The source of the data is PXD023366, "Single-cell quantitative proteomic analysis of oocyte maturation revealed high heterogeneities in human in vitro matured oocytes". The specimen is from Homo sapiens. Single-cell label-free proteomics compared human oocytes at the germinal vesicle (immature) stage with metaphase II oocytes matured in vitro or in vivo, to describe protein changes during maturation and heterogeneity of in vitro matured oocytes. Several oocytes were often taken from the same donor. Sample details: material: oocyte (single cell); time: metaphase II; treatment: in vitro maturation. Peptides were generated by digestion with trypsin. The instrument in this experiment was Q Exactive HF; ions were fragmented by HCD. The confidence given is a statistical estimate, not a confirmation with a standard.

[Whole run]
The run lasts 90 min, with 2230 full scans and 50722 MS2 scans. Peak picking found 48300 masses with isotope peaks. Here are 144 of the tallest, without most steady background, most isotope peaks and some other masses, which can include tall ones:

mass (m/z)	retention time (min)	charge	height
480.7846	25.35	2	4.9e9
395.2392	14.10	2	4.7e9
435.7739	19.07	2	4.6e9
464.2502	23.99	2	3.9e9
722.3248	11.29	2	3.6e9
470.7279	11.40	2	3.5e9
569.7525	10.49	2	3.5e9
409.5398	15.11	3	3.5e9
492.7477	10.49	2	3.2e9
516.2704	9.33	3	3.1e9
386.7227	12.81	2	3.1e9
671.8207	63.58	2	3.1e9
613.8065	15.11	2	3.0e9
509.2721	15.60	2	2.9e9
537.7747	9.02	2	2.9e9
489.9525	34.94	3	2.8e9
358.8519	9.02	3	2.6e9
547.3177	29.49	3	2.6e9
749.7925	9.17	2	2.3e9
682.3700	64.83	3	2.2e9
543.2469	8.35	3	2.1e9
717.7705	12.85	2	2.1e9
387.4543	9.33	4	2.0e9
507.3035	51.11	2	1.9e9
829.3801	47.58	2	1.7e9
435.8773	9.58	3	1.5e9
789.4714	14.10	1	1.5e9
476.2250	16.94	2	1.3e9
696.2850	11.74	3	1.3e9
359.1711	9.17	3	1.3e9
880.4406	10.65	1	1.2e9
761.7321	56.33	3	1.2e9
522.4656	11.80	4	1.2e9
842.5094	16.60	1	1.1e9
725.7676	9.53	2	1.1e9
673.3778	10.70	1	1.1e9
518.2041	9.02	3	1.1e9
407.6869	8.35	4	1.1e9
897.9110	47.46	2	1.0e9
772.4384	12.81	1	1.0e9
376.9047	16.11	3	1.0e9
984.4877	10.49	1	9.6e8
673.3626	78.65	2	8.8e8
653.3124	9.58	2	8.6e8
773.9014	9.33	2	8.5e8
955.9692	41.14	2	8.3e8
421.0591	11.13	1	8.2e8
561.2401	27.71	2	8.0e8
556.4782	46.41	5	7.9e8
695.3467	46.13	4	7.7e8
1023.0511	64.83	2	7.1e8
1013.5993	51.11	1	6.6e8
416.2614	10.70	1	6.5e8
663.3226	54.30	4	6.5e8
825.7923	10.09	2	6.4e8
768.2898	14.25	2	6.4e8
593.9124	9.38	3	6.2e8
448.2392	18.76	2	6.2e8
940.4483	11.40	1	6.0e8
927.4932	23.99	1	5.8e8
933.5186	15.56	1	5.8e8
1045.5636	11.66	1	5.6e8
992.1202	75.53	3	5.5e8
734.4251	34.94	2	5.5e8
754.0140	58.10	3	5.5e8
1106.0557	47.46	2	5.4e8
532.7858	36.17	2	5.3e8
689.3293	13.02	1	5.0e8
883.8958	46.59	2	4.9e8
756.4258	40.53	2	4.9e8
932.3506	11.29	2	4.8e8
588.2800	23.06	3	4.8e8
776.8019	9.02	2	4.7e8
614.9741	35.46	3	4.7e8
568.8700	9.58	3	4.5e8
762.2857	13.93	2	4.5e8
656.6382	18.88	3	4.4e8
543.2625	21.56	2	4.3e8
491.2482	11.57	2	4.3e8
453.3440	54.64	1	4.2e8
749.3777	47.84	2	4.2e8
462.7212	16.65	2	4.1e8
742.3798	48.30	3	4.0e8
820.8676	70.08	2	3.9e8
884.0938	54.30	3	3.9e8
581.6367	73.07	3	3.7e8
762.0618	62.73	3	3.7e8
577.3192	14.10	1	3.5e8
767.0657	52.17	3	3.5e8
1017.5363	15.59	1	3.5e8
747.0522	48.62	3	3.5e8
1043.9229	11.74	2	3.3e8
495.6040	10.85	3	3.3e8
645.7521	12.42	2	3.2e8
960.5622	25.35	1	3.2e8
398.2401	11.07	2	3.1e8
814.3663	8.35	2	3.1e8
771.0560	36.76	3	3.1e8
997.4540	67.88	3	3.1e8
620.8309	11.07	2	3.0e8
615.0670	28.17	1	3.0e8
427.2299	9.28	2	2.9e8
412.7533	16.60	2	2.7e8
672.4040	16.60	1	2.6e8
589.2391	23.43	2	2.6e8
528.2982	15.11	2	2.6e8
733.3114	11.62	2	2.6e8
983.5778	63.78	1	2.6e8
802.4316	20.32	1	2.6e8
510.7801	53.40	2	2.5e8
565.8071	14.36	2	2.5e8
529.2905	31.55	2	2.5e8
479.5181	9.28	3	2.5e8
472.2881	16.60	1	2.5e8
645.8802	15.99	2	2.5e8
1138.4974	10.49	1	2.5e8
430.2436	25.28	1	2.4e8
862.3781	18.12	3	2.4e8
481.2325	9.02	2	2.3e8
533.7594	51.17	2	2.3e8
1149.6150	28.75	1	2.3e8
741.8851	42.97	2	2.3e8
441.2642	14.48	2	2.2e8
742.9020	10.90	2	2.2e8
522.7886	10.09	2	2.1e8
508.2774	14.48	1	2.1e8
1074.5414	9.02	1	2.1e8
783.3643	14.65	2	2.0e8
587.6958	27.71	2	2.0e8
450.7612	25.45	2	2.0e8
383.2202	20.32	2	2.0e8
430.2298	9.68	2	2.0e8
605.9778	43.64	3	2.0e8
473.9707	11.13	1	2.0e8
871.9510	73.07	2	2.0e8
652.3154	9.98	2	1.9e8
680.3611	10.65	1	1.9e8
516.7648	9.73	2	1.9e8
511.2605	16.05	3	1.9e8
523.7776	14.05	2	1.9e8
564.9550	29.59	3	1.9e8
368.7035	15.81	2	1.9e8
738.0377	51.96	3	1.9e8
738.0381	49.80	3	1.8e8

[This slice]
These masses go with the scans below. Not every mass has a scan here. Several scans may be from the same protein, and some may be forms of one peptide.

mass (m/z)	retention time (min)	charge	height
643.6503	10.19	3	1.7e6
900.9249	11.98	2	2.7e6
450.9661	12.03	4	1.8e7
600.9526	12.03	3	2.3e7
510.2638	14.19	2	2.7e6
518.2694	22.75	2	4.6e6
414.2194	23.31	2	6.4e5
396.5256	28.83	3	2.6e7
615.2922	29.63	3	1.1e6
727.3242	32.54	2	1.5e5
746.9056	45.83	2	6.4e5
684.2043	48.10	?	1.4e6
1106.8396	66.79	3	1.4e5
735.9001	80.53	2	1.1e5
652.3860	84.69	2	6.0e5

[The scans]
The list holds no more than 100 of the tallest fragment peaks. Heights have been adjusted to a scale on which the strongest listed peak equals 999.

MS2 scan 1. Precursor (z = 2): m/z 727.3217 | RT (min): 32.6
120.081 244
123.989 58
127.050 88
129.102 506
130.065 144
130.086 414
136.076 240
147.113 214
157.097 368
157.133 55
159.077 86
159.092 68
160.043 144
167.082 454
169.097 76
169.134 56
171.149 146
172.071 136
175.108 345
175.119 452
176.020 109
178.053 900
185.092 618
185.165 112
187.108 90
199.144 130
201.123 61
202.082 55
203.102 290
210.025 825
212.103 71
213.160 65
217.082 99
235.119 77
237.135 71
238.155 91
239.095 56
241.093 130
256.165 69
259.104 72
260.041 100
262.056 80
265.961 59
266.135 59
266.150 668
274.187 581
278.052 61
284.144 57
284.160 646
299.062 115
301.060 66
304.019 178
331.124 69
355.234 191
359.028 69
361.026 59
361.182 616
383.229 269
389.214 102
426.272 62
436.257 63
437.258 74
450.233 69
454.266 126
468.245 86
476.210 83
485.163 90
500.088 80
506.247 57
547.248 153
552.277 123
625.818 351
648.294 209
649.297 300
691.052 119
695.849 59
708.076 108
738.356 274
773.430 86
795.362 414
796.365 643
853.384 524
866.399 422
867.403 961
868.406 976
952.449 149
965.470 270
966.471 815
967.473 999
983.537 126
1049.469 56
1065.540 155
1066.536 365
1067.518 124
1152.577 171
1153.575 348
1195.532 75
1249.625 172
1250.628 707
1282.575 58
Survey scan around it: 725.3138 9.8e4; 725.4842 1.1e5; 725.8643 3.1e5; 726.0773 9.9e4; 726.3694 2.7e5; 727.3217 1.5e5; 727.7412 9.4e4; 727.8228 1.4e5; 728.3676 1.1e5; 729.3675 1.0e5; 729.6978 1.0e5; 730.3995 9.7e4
Proposed peptide: GNSENVDWYDVR 90%
Explained peaks:
ion	m/z
imm(Y)	136.076
imm(W)	159.092
b2+	172.071
y1+	175.119
b3-H2O+	241.093
b3+	259.104
y2+	274.187
y3+	389.214
b5-NH3+	485.163
y4+	552.277
y5+	738.356
y6+	853.384
y7+	952.449
y8-NH3+	1049.469
y9+	1195.532
y10+	1282.575

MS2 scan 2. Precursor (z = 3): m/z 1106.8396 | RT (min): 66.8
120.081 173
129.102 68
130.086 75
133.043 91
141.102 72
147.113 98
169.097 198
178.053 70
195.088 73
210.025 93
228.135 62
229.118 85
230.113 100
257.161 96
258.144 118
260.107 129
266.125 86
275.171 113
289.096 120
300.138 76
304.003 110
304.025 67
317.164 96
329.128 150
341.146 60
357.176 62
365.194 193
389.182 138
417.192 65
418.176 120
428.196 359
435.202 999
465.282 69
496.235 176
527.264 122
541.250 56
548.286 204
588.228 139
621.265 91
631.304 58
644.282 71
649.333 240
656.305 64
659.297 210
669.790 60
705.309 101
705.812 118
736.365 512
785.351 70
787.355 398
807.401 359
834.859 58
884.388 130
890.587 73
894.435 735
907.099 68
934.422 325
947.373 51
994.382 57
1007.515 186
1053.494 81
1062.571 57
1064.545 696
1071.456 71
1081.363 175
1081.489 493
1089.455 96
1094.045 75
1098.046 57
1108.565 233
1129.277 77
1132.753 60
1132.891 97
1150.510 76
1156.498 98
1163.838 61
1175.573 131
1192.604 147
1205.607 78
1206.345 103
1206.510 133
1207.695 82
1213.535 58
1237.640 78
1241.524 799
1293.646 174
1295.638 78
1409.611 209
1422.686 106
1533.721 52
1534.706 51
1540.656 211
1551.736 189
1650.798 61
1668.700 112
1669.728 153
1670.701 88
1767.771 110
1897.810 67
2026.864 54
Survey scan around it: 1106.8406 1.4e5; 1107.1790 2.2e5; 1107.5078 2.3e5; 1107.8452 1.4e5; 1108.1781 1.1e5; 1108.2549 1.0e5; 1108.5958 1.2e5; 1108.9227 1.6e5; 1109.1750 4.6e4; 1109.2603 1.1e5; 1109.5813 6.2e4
Proposed peptide: HGAVMYQFFC[+57.0215]PAMQVEETQGLSASTIC[+57.0215]QK 99%
Explained peaks:
ion	m/z
imm(F)	120.081
y1-H2O+	129.102
y1-NH3+	130.086
imm(C(cam))	133.043
internal-PA-CO	141.102
y1+	147.113
internal-PA	169.097
b2+	195.088
internal-QV	228.135
internal-VE	229.118
internal-TQ	230.113
y2-H2O+	257.161
y2-NH3+	258.144
internal-MQ	260.107
b3+	266.125
y2+	275.171
internal-C[+57.0215]Q	289.096
internal-PAM	300.138
internal-C[+57.0215]PA	329.128
internal-QVE	357.176
b4+	365.194
y3-H2O+	417.192
y3-NH3+	418.176
internal-PAMQ	428.196
y3+	435.202
b5+	496.235
internal-PAMQV	527.264
b9++	541.250
y4+	548.286
b10++	621.265
a6+	631.304
y5+	649.333
internal-PAMQVE	656.305
b6+	659.297
b11++	669.790
b12++	705.309
b12++ iso1	705.812
y6+	736.365
b7+	787.355
y7+	807.401
b14++	834.859
b15++	884.388
y8+	894.435
b8+	934.422
y9+	1007.515
a9+	1053.494
y10+	1064.545
b9+	1081.489
b20++	1156.498
y11-NH3+	1175.573
y11+	1192.604
a10+	1213.535
b10+	1241.524
y12+	1293.646
b12+	1409.611
y13+	1422.686
y14-H2O+	1533.721
y14-NH3+	1534.706
b13+	1540.656
y14+	1551.736
y15+	1650.798
b14+	1668.700
b15+	1767.771

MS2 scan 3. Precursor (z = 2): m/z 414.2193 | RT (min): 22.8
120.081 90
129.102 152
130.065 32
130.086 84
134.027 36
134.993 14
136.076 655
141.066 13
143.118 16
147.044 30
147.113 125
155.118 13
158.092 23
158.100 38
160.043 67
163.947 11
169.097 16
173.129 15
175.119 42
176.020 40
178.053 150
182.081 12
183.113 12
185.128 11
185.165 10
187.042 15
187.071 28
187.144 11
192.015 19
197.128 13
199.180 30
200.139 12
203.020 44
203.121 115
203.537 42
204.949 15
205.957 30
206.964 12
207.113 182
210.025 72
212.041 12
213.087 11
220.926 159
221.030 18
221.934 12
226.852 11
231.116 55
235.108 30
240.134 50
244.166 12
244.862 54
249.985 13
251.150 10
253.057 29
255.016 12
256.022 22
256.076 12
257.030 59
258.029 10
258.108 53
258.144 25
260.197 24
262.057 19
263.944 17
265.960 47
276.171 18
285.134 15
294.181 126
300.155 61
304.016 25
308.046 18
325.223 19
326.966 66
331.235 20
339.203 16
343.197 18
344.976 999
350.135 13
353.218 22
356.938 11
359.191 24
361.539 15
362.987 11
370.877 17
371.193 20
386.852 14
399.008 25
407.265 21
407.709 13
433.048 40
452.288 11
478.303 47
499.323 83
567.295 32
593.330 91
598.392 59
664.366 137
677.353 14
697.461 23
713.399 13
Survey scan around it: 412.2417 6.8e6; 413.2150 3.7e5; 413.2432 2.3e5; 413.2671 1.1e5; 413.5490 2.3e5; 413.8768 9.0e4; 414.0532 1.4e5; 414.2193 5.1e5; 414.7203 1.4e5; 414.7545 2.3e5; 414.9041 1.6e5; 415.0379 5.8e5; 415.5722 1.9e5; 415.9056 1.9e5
Proposed peptide: YADALFK 99%
Explained peaks:
ion	m/z
imm(F)	120.081
y1-H2O+	129.102
y1-NH3+	130.086
imm(Y)	136.076
y1+	147.113
a2+	207.113
b2+	235.108
internal-ADA	258.108
y2-H2O+	276.171
y2+	294.181
internal-DAL	300.155
b3+	350.135
internal-ADAL	371.193
y3+	407.265
y4+	478.303
y5+	593.330
y6+	664.366
Another precursor seems to contribute: MVVPAALK, charge 2, m/z 414.75; its peaks: b2+ 231.116, y2+ 260.197, y3+ 331.235, y5+ 499.323, y6+ 598.392, y7+ 697.461

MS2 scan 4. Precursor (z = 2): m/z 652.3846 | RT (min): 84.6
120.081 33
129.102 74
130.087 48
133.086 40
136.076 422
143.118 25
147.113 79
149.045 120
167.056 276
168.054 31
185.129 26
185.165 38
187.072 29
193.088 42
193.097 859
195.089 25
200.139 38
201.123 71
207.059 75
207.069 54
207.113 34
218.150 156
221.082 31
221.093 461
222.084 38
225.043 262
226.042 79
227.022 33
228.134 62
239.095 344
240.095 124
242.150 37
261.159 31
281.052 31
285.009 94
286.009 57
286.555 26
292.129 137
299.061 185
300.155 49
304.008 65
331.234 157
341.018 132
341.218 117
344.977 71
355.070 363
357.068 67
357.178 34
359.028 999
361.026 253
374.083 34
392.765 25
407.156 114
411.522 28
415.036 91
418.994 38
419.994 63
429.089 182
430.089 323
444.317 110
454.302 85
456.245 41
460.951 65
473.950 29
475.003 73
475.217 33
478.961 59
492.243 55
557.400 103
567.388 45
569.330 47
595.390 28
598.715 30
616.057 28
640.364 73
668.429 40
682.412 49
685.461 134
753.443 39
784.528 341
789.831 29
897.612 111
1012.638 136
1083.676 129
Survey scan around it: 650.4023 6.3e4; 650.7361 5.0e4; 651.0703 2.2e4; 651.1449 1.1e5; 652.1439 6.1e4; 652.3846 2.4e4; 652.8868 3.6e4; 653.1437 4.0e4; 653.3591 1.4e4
Proposed peptide: GYADIVQLLLAK 99%
Explained peaks:
ion	m/z
y1-H2O+	129.102
y1-NH3+	130.087
imm(Y)	136.076
y1+	147.113
a2+	193.097
y2-H2O+	200.139
y2-NH3+	201.123
y2+	218.150
b2+	221.093
b3+	292.129
internal-ADI	300.155
y3+	331.234
internal-IVQ	341.218
y7++	392.765
b4+	407.156
y4+	444.317
internal-IVQL	454.302
internal-DIVQ	456.245
y5+	557.400
y6-NH3+	668.429
y6+	685.461
y7+	784.528
y8+	897.612
y9+	1012.638
y10+	1083.676

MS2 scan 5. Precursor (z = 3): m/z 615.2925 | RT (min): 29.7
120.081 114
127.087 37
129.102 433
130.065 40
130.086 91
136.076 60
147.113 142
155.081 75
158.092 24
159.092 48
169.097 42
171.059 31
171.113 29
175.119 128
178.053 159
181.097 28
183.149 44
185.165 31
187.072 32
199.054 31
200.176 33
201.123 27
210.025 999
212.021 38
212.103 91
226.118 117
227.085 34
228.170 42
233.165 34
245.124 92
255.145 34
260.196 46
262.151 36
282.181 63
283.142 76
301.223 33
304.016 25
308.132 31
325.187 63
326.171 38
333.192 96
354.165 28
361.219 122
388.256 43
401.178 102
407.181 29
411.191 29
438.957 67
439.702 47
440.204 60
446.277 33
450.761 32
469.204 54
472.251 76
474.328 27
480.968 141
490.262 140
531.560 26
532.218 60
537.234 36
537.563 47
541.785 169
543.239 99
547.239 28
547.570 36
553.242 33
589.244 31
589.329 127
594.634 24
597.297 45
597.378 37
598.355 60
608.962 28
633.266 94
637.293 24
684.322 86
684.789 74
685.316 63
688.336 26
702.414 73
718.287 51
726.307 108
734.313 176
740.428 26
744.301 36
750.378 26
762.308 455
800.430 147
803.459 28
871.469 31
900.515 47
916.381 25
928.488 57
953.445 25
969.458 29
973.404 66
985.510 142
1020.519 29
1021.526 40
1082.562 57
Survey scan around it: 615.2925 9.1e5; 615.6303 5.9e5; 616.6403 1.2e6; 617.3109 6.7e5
Proposed peptide: REDMTEPGGAGEPALWK 99%
Explained peaks:
ion	m/z
y1-H2O+	129.102
y1-NH3+	130.086
y1+	147.113
imm(W)	159.092
internal-PGG	212.103
internal-PAL	282.181
internal-PGGA	283.142
b5-H2O++	308.132
y2+	333.192
b3+	401.178
y3+	446.277
internal-PGGAGE	469.204
b4+	532.218
y11++	541.785
y12-H2O++	597.297
b5+	633.266
a6+	734.313
b6-H2O+	744.301
b6+	762.308
y7+	800.430
y8+	871.469
b8+	916.381
y9+	928.488
b9+	973.404
y10+	985.510
y11+	1082.562

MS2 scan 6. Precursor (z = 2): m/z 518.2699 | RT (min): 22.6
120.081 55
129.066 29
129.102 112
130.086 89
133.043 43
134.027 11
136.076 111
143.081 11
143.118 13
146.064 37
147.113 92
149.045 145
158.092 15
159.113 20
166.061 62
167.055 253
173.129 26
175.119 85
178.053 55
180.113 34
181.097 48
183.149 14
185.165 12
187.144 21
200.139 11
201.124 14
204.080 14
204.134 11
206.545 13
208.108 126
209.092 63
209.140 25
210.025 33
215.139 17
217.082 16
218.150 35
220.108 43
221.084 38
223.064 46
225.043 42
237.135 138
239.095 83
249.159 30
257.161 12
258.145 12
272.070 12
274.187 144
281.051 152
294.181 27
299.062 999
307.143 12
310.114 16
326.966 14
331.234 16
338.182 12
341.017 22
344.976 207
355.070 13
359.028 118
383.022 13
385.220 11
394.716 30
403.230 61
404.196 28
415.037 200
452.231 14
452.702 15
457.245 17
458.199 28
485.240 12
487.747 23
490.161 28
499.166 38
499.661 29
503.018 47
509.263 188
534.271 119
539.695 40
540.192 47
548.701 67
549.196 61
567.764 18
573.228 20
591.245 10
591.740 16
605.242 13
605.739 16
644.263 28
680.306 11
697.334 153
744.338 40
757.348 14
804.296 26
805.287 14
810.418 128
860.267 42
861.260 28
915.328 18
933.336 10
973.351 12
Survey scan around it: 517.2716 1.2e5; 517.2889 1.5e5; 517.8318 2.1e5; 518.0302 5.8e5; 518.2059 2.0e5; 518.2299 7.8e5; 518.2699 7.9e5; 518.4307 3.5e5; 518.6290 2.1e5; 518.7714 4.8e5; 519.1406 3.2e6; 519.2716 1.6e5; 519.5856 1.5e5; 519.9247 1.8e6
Proposed peptide: QPIYMEVR 99%
Explained peaks:
ion	m/z
imm(Y)	136.076
y1-NH3+	158.092
y1+	175.119
b2-H2O+	208.108
b2-NH3+	209.092
y2-NH3+	257.161
y2+	274.187
y3-H2O+	385.220
y3+	403.230
b4-NH3+	485.240
precursor-H2O++	509.263
y4+	534.271
y5-NH3+	680.306
y5+	697.334
b6-H2O+	744.338
y6+	810.418

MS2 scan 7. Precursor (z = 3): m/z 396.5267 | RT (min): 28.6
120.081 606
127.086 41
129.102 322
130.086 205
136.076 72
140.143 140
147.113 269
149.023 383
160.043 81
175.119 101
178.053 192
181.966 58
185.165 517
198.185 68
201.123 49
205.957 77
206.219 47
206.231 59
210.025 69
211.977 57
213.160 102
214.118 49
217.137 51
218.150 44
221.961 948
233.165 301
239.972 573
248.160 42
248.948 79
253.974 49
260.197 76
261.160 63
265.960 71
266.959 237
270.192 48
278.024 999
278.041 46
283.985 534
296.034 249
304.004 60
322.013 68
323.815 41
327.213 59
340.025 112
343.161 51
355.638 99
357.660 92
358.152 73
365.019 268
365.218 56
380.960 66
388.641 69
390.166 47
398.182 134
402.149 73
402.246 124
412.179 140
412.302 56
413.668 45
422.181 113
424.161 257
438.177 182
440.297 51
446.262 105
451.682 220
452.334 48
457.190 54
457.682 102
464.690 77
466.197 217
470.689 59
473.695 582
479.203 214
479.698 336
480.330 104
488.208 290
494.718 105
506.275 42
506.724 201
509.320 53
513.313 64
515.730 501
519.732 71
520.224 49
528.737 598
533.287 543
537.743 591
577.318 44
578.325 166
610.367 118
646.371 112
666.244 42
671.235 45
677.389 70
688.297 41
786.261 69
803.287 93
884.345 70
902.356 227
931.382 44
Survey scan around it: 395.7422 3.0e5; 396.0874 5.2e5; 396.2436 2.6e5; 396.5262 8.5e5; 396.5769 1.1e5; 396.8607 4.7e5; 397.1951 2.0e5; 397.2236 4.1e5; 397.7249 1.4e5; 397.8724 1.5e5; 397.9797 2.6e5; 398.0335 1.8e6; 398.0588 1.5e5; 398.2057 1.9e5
Proposed peptide: none found

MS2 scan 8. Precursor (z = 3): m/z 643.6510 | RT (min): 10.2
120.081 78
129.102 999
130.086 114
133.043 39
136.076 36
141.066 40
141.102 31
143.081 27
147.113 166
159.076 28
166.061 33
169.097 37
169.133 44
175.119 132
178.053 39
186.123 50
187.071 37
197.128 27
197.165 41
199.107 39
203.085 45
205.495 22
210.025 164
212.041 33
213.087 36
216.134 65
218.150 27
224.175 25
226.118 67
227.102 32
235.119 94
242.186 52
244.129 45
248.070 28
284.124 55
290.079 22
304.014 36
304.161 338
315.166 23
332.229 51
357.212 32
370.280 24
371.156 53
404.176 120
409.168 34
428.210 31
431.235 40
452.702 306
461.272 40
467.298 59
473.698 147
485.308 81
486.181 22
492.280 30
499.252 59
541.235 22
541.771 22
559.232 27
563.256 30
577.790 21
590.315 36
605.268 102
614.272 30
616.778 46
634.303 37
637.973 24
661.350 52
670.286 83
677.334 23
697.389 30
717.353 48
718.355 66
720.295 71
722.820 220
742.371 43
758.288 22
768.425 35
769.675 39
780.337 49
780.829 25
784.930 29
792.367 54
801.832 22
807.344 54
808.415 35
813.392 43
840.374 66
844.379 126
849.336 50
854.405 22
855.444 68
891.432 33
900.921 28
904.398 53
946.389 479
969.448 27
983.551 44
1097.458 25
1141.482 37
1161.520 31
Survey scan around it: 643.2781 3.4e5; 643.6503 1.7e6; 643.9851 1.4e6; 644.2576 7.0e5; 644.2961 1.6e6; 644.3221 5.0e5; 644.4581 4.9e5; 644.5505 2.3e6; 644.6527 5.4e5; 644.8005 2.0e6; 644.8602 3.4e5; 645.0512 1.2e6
Proposed peptide: KIKDPDASKPEDWDER 99%
Explained peaks:
ion	m/z
y1+	175.119
b2-H2O+	224.175
b2+	242.186
internal-PDA	284.124
y2+	304.161
internal-IKD	357.212
b3+	370.280
internal-PDAS	371.156
b4-H2O+	467.298
y7++	473.698
b4+	485.308
b9++	492.280
internal-PDASK	499.252
y14+++	563.256
y4+	605.268
y10++	616.778
precursor-NH3+++	637.973
b6+	697.389
y5+	720.295
y12++	722.820
b7+	768.425
y13++	780.337
b14++	813.392
y14++	844.379
y6+	849.336
y15++	900.921
y7+	946.389
b9+	983.551
y9+	1161.520

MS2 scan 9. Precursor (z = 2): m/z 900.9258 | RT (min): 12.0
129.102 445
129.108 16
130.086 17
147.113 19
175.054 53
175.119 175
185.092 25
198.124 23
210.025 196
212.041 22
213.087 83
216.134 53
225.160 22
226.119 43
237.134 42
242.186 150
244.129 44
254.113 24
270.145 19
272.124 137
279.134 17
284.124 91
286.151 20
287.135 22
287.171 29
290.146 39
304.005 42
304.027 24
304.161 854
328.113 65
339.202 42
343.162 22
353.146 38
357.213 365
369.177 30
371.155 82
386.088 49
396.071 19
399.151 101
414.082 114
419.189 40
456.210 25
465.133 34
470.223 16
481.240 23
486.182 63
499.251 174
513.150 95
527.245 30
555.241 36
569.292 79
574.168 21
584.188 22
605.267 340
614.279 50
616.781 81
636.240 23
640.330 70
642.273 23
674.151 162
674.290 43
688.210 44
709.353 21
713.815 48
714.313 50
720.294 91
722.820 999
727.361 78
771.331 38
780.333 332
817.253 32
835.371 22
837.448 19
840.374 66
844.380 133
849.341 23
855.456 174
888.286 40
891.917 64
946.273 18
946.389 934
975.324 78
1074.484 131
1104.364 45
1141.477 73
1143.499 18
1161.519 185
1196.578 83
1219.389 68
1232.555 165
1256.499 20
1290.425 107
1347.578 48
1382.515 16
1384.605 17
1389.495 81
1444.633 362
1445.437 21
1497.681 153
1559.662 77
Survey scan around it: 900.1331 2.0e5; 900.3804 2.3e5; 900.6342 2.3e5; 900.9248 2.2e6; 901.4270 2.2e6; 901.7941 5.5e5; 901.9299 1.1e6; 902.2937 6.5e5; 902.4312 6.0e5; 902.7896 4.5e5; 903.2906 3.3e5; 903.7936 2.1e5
Against scan 8, the neutral mass is about 128.09 Da lighter. The peaks in common include that scan's y5+, y6+, y7+, y9+, y10++, y12++, y13++ and y14++. Moved by the same mass: that scan's b3+ to 242.186 (b2+ here), b4+ to 357.213 (b3+ here), b6+ to 569.292 (b5+ here), b7+ to 640.330 (b6+ here), b9+ to 855.456 (b8+ here).
Proposed peptide: IKDPDASKPEDWDER 99%
Explained peaks:
ion	m/z
y1+	175.119
internal-DP-CO	185.092
internal-SK-H2O	198.124
internal-DP	213.087
internal-SK	216.134
b2-NH3+	225.160
b2+	242.186
internal-KD	244.129
internal-PDA	284.124
y2-H2O+	286.151
y2-NH3+	287.135
internal-ASK	287.171
y2+	304.161
internal-DPD	328.113
b3-H2O+	339.202
b3+	357.213
internal-PDAS	371.155
internal-DPDA	399.151
y3+	419.189
internal-KDPD	456.210
internal-KPED	470.223
internal-PDASK	499.251
b5+	569.292
y4+	605.267
y10++	616.781
b6+	640.330
y11++	674.290
b7-H2O+	709.353
y12-H2O++	713.815
y12-NH3++	714.313
y5+	720.294
y12++	722.820
b7+	727.361
y13-H2O++	771.331
y13++	780.333
y14-H2O++	835.371
b8-H2O+	837.448
y14++	844.380
y6+	849.341
b8+	855.456
precursor-H2O++	891.917
y7+	946.389
y8+	1074.484
y9-H2O+	1143.499
y9+	1161.519
b11+	1196.578
y10+	1232.555
y11+	1347.578
y12+	1444.633
b13+	1497.681
y13+	1559.662

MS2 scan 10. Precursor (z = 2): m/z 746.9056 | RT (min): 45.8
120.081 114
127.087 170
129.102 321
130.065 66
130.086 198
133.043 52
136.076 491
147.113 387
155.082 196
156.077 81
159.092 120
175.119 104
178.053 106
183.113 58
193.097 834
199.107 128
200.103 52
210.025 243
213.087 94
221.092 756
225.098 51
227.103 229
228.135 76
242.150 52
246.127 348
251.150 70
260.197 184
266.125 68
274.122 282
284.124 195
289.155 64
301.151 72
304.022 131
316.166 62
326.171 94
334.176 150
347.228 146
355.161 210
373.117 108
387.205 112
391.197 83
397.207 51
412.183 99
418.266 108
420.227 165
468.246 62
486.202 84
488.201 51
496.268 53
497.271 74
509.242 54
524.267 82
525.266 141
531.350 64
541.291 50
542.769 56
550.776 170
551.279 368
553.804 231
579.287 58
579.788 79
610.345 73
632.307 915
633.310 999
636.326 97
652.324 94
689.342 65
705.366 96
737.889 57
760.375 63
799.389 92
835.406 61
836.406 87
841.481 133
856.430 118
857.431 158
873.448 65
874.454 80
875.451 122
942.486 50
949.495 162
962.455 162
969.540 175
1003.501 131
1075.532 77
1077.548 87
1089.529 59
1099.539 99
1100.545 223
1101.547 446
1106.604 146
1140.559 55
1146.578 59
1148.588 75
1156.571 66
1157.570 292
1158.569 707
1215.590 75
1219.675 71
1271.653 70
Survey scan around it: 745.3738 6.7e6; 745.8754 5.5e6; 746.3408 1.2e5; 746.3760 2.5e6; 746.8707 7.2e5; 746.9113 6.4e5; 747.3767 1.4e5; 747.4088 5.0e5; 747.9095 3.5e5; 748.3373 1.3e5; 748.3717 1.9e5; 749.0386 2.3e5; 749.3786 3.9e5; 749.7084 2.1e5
Proposed peptide: C[+57.0215]LLHQFYLASLK 99%
Explained peaks:
ion	m/z
imm(F)	120.081
y1-H2O+	129.102
y1-NH3+	130.086
a1+	133.043
imm(Y)	136.076
y1+	147.113
a2+	246.127
y2+	260.197
b2+	274.122
y3+	347.228
b3+	387.205
b6-H2O++	391.197
y4+	418.266
a4+	496.268
b4+	524.267
y5+	531.350
y9++	553.804
y10++	610.345
b5+	652.324
b6+	799.389
y7+	841.481
b7+	962.455
y8+	969.540
b8+	1075.532
y9+	1106.604
b9+	1146.578
b10-H2O+	1215.590
y10+	1219.675
Another precursor seems to contribute: GYLGPEQLPDC[+57.0215]LK, charge 2, m/z 745.37; its peaks: b2+ 221.092, b3+ 334.176, y3+ 420.227, y5+ 632.307, y7+ 873.448, y9+ 1099.539, y10+ 1156.571

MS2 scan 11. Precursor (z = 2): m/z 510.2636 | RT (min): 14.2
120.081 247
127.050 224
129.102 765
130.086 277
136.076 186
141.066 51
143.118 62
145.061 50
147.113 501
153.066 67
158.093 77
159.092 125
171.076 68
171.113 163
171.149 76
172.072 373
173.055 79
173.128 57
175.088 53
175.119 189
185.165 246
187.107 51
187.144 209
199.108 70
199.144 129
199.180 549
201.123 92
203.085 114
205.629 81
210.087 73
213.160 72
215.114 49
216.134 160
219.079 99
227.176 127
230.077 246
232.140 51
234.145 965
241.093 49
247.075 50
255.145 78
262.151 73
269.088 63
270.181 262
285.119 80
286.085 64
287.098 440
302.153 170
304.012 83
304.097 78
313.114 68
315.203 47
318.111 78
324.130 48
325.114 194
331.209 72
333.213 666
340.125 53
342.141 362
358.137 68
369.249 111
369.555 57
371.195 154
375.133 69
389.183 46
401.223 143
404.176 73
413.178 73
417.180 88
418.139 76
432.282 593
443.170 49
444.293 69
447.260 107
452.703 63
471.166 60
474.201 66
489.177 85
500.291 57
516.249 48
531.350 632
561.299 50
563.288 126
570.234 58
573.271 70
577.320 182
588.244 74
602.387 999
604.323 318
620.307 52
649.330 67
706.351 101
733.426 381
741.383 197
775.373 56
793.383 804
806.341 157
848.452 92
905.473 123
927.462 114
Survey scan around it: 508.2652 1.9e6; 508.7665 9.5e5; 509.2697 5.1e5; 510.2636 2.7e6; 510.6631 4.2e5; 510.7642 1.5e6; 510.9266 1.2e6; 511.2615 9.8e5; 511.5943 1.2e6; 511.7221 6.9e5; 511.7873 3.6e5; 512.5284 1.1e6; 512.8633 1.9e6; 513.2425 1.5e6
Proposed peptide: GGGDMAVVVSK 99%
Explained peaks:
ion	m/z
y1-H2O+	129.102
y1-NH3+	130.086
y1+	147.113
b3+	172.072
y2-H2O+	216.134
internal-GGD	230.077
y2+	234.145
b4-H2O+	269.088
internal-AVV	270.181
b4+	287.098
internal-MAV	302.153
internal-GDM	304.097
y3-H2O+	315.203
internal-DMA	318.111
y3+	333.213
internal-AVVV	369.249
internal-GDMA	375.133
internal-MAVV	401.223
internal-DMAV	417.180
b5+	418.139
y4+	432.282
b6-H2O+	471.166
b6+	489.177
y5+	531.350
b7-H2O+	570.234
b7+	588.244
y6+	602.387
y7+	733.426
y8+	848.452
y9+	905.473

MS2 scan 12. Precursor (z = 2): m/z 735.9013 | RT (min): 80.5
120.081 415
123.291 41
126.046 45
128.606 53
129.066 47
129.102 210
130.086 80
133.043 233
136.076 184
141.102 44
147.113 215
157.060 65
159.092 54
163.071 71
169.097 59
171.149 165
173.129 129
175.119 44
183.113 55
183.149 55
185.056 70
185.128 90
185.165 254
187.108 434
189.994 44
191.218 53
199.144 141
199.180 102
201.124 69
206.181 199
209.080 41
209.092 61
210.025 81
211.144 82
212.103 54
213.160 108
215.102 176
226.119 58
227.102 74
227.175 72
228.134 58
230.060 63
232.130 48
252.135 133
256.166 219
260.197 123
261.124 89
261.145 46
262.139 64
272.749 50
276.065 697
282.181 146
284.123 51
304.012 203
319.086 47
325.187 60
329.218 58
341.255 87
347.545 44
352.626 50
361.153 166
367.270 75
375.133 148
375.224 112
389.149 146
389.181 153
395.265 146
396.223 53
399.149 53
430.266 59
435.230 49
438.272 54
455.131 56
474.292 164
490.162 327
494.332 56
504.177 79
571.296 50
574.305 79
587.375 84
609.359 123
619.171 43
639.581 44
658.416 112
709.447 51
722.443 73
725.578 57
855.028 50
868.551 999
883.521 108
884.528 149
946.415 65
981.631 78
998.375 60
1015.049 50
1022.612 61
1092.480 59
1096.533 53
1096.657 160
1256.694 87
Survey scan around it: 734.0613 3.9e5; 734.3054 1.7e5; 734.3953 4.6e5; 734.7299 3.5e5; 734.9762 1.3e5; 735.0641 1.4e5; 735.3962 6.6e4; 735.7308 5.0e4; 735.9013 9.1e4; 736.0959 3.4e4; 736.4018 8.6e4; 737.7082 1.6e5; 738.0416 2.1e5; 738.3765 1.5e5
Proposed peptide: DVC[+57.0215]DIPLAIVDLK 99%
Explained peaks:
ion	m/z
y1-H2O+	129.102
y1-NH3+	130.086
imm(C(cam))	133.043
y1+	147.113
a2+	187.108
b2+	215.102
y2+	260.197
internal-PLA	282.181
b3+	375.133
y3+	375.224
internal-C[+57.0215]DI	389.149
internal-IPLA	395.265
y4+	474.292
b4+	490.162
internal-PLAIV	494.332
y5+	587.375
internal-PLAIVD	609.359
y6+	658.416
y8+	868.551
y9+	981.631
y10+	1096.657
y11+	1256.694

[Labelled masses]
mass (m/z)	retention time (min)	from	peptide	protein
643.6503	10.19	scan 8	KIKDPDASKPEDWDER	CALR
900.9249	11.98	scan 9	IKDPDASKPEDWDER	CALR
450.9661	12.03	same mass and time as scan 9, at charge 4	IKDPDASKPEDWDER	CALR
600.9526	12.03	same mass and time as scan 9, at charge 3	IKDPDASKPEDWDER	CALR
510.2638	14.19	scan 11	GGGDMAVVVSK	TDRKH
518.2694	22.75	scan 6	QPIYMEVR	ZP2
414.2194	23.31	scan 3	YADALFK	DEPDC7
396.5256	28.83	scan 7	unknown	-
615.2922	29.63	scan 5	REDMTEPGGAGEPALWK	TDRKH
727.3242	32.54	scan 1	GNSENVDWYDVR	TDRD6
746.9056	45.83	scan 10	C[+57.0215]LLHQFYLASLK	ZP2
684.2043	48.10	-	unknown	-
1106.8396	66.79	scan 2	HGAVMYQFFC[+57.0215]PAMQVEETQGLSASTIC[+57.0215]QK	ZP2
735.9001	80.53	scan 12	DVC[+57.0215]DIPLAIVDLK	TDRD6
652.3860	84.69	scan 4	GYADIVQLLLAK	OSTF1

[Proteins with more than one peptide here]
- Scans 1 and 12: 2 peptides of Tudor domain-containing protein 6 (TDRD6, O60522). These scans cover residues 573-584 and 1673-1685 of its 2096 residues.
- Scans 2, 6 and 10: 3 peptides of Zona pellucida sperm-binding protein 2 (ZP2, Q05996). These scans cover residues 129-157, 329-340 and 522-529 of its 745 residues.
- Scans 5 and 11: 2 peptides of Tudor and KH domain-containing protein (TDRKH, Q9Y2W6). These scans cover residues 222-238 and 257-267 of its 561 residues.
- Scans 8 and 9: 2 peptides of Calreticulin (CALR, P27797). These scans cover residues 207-222 of its 417 residues.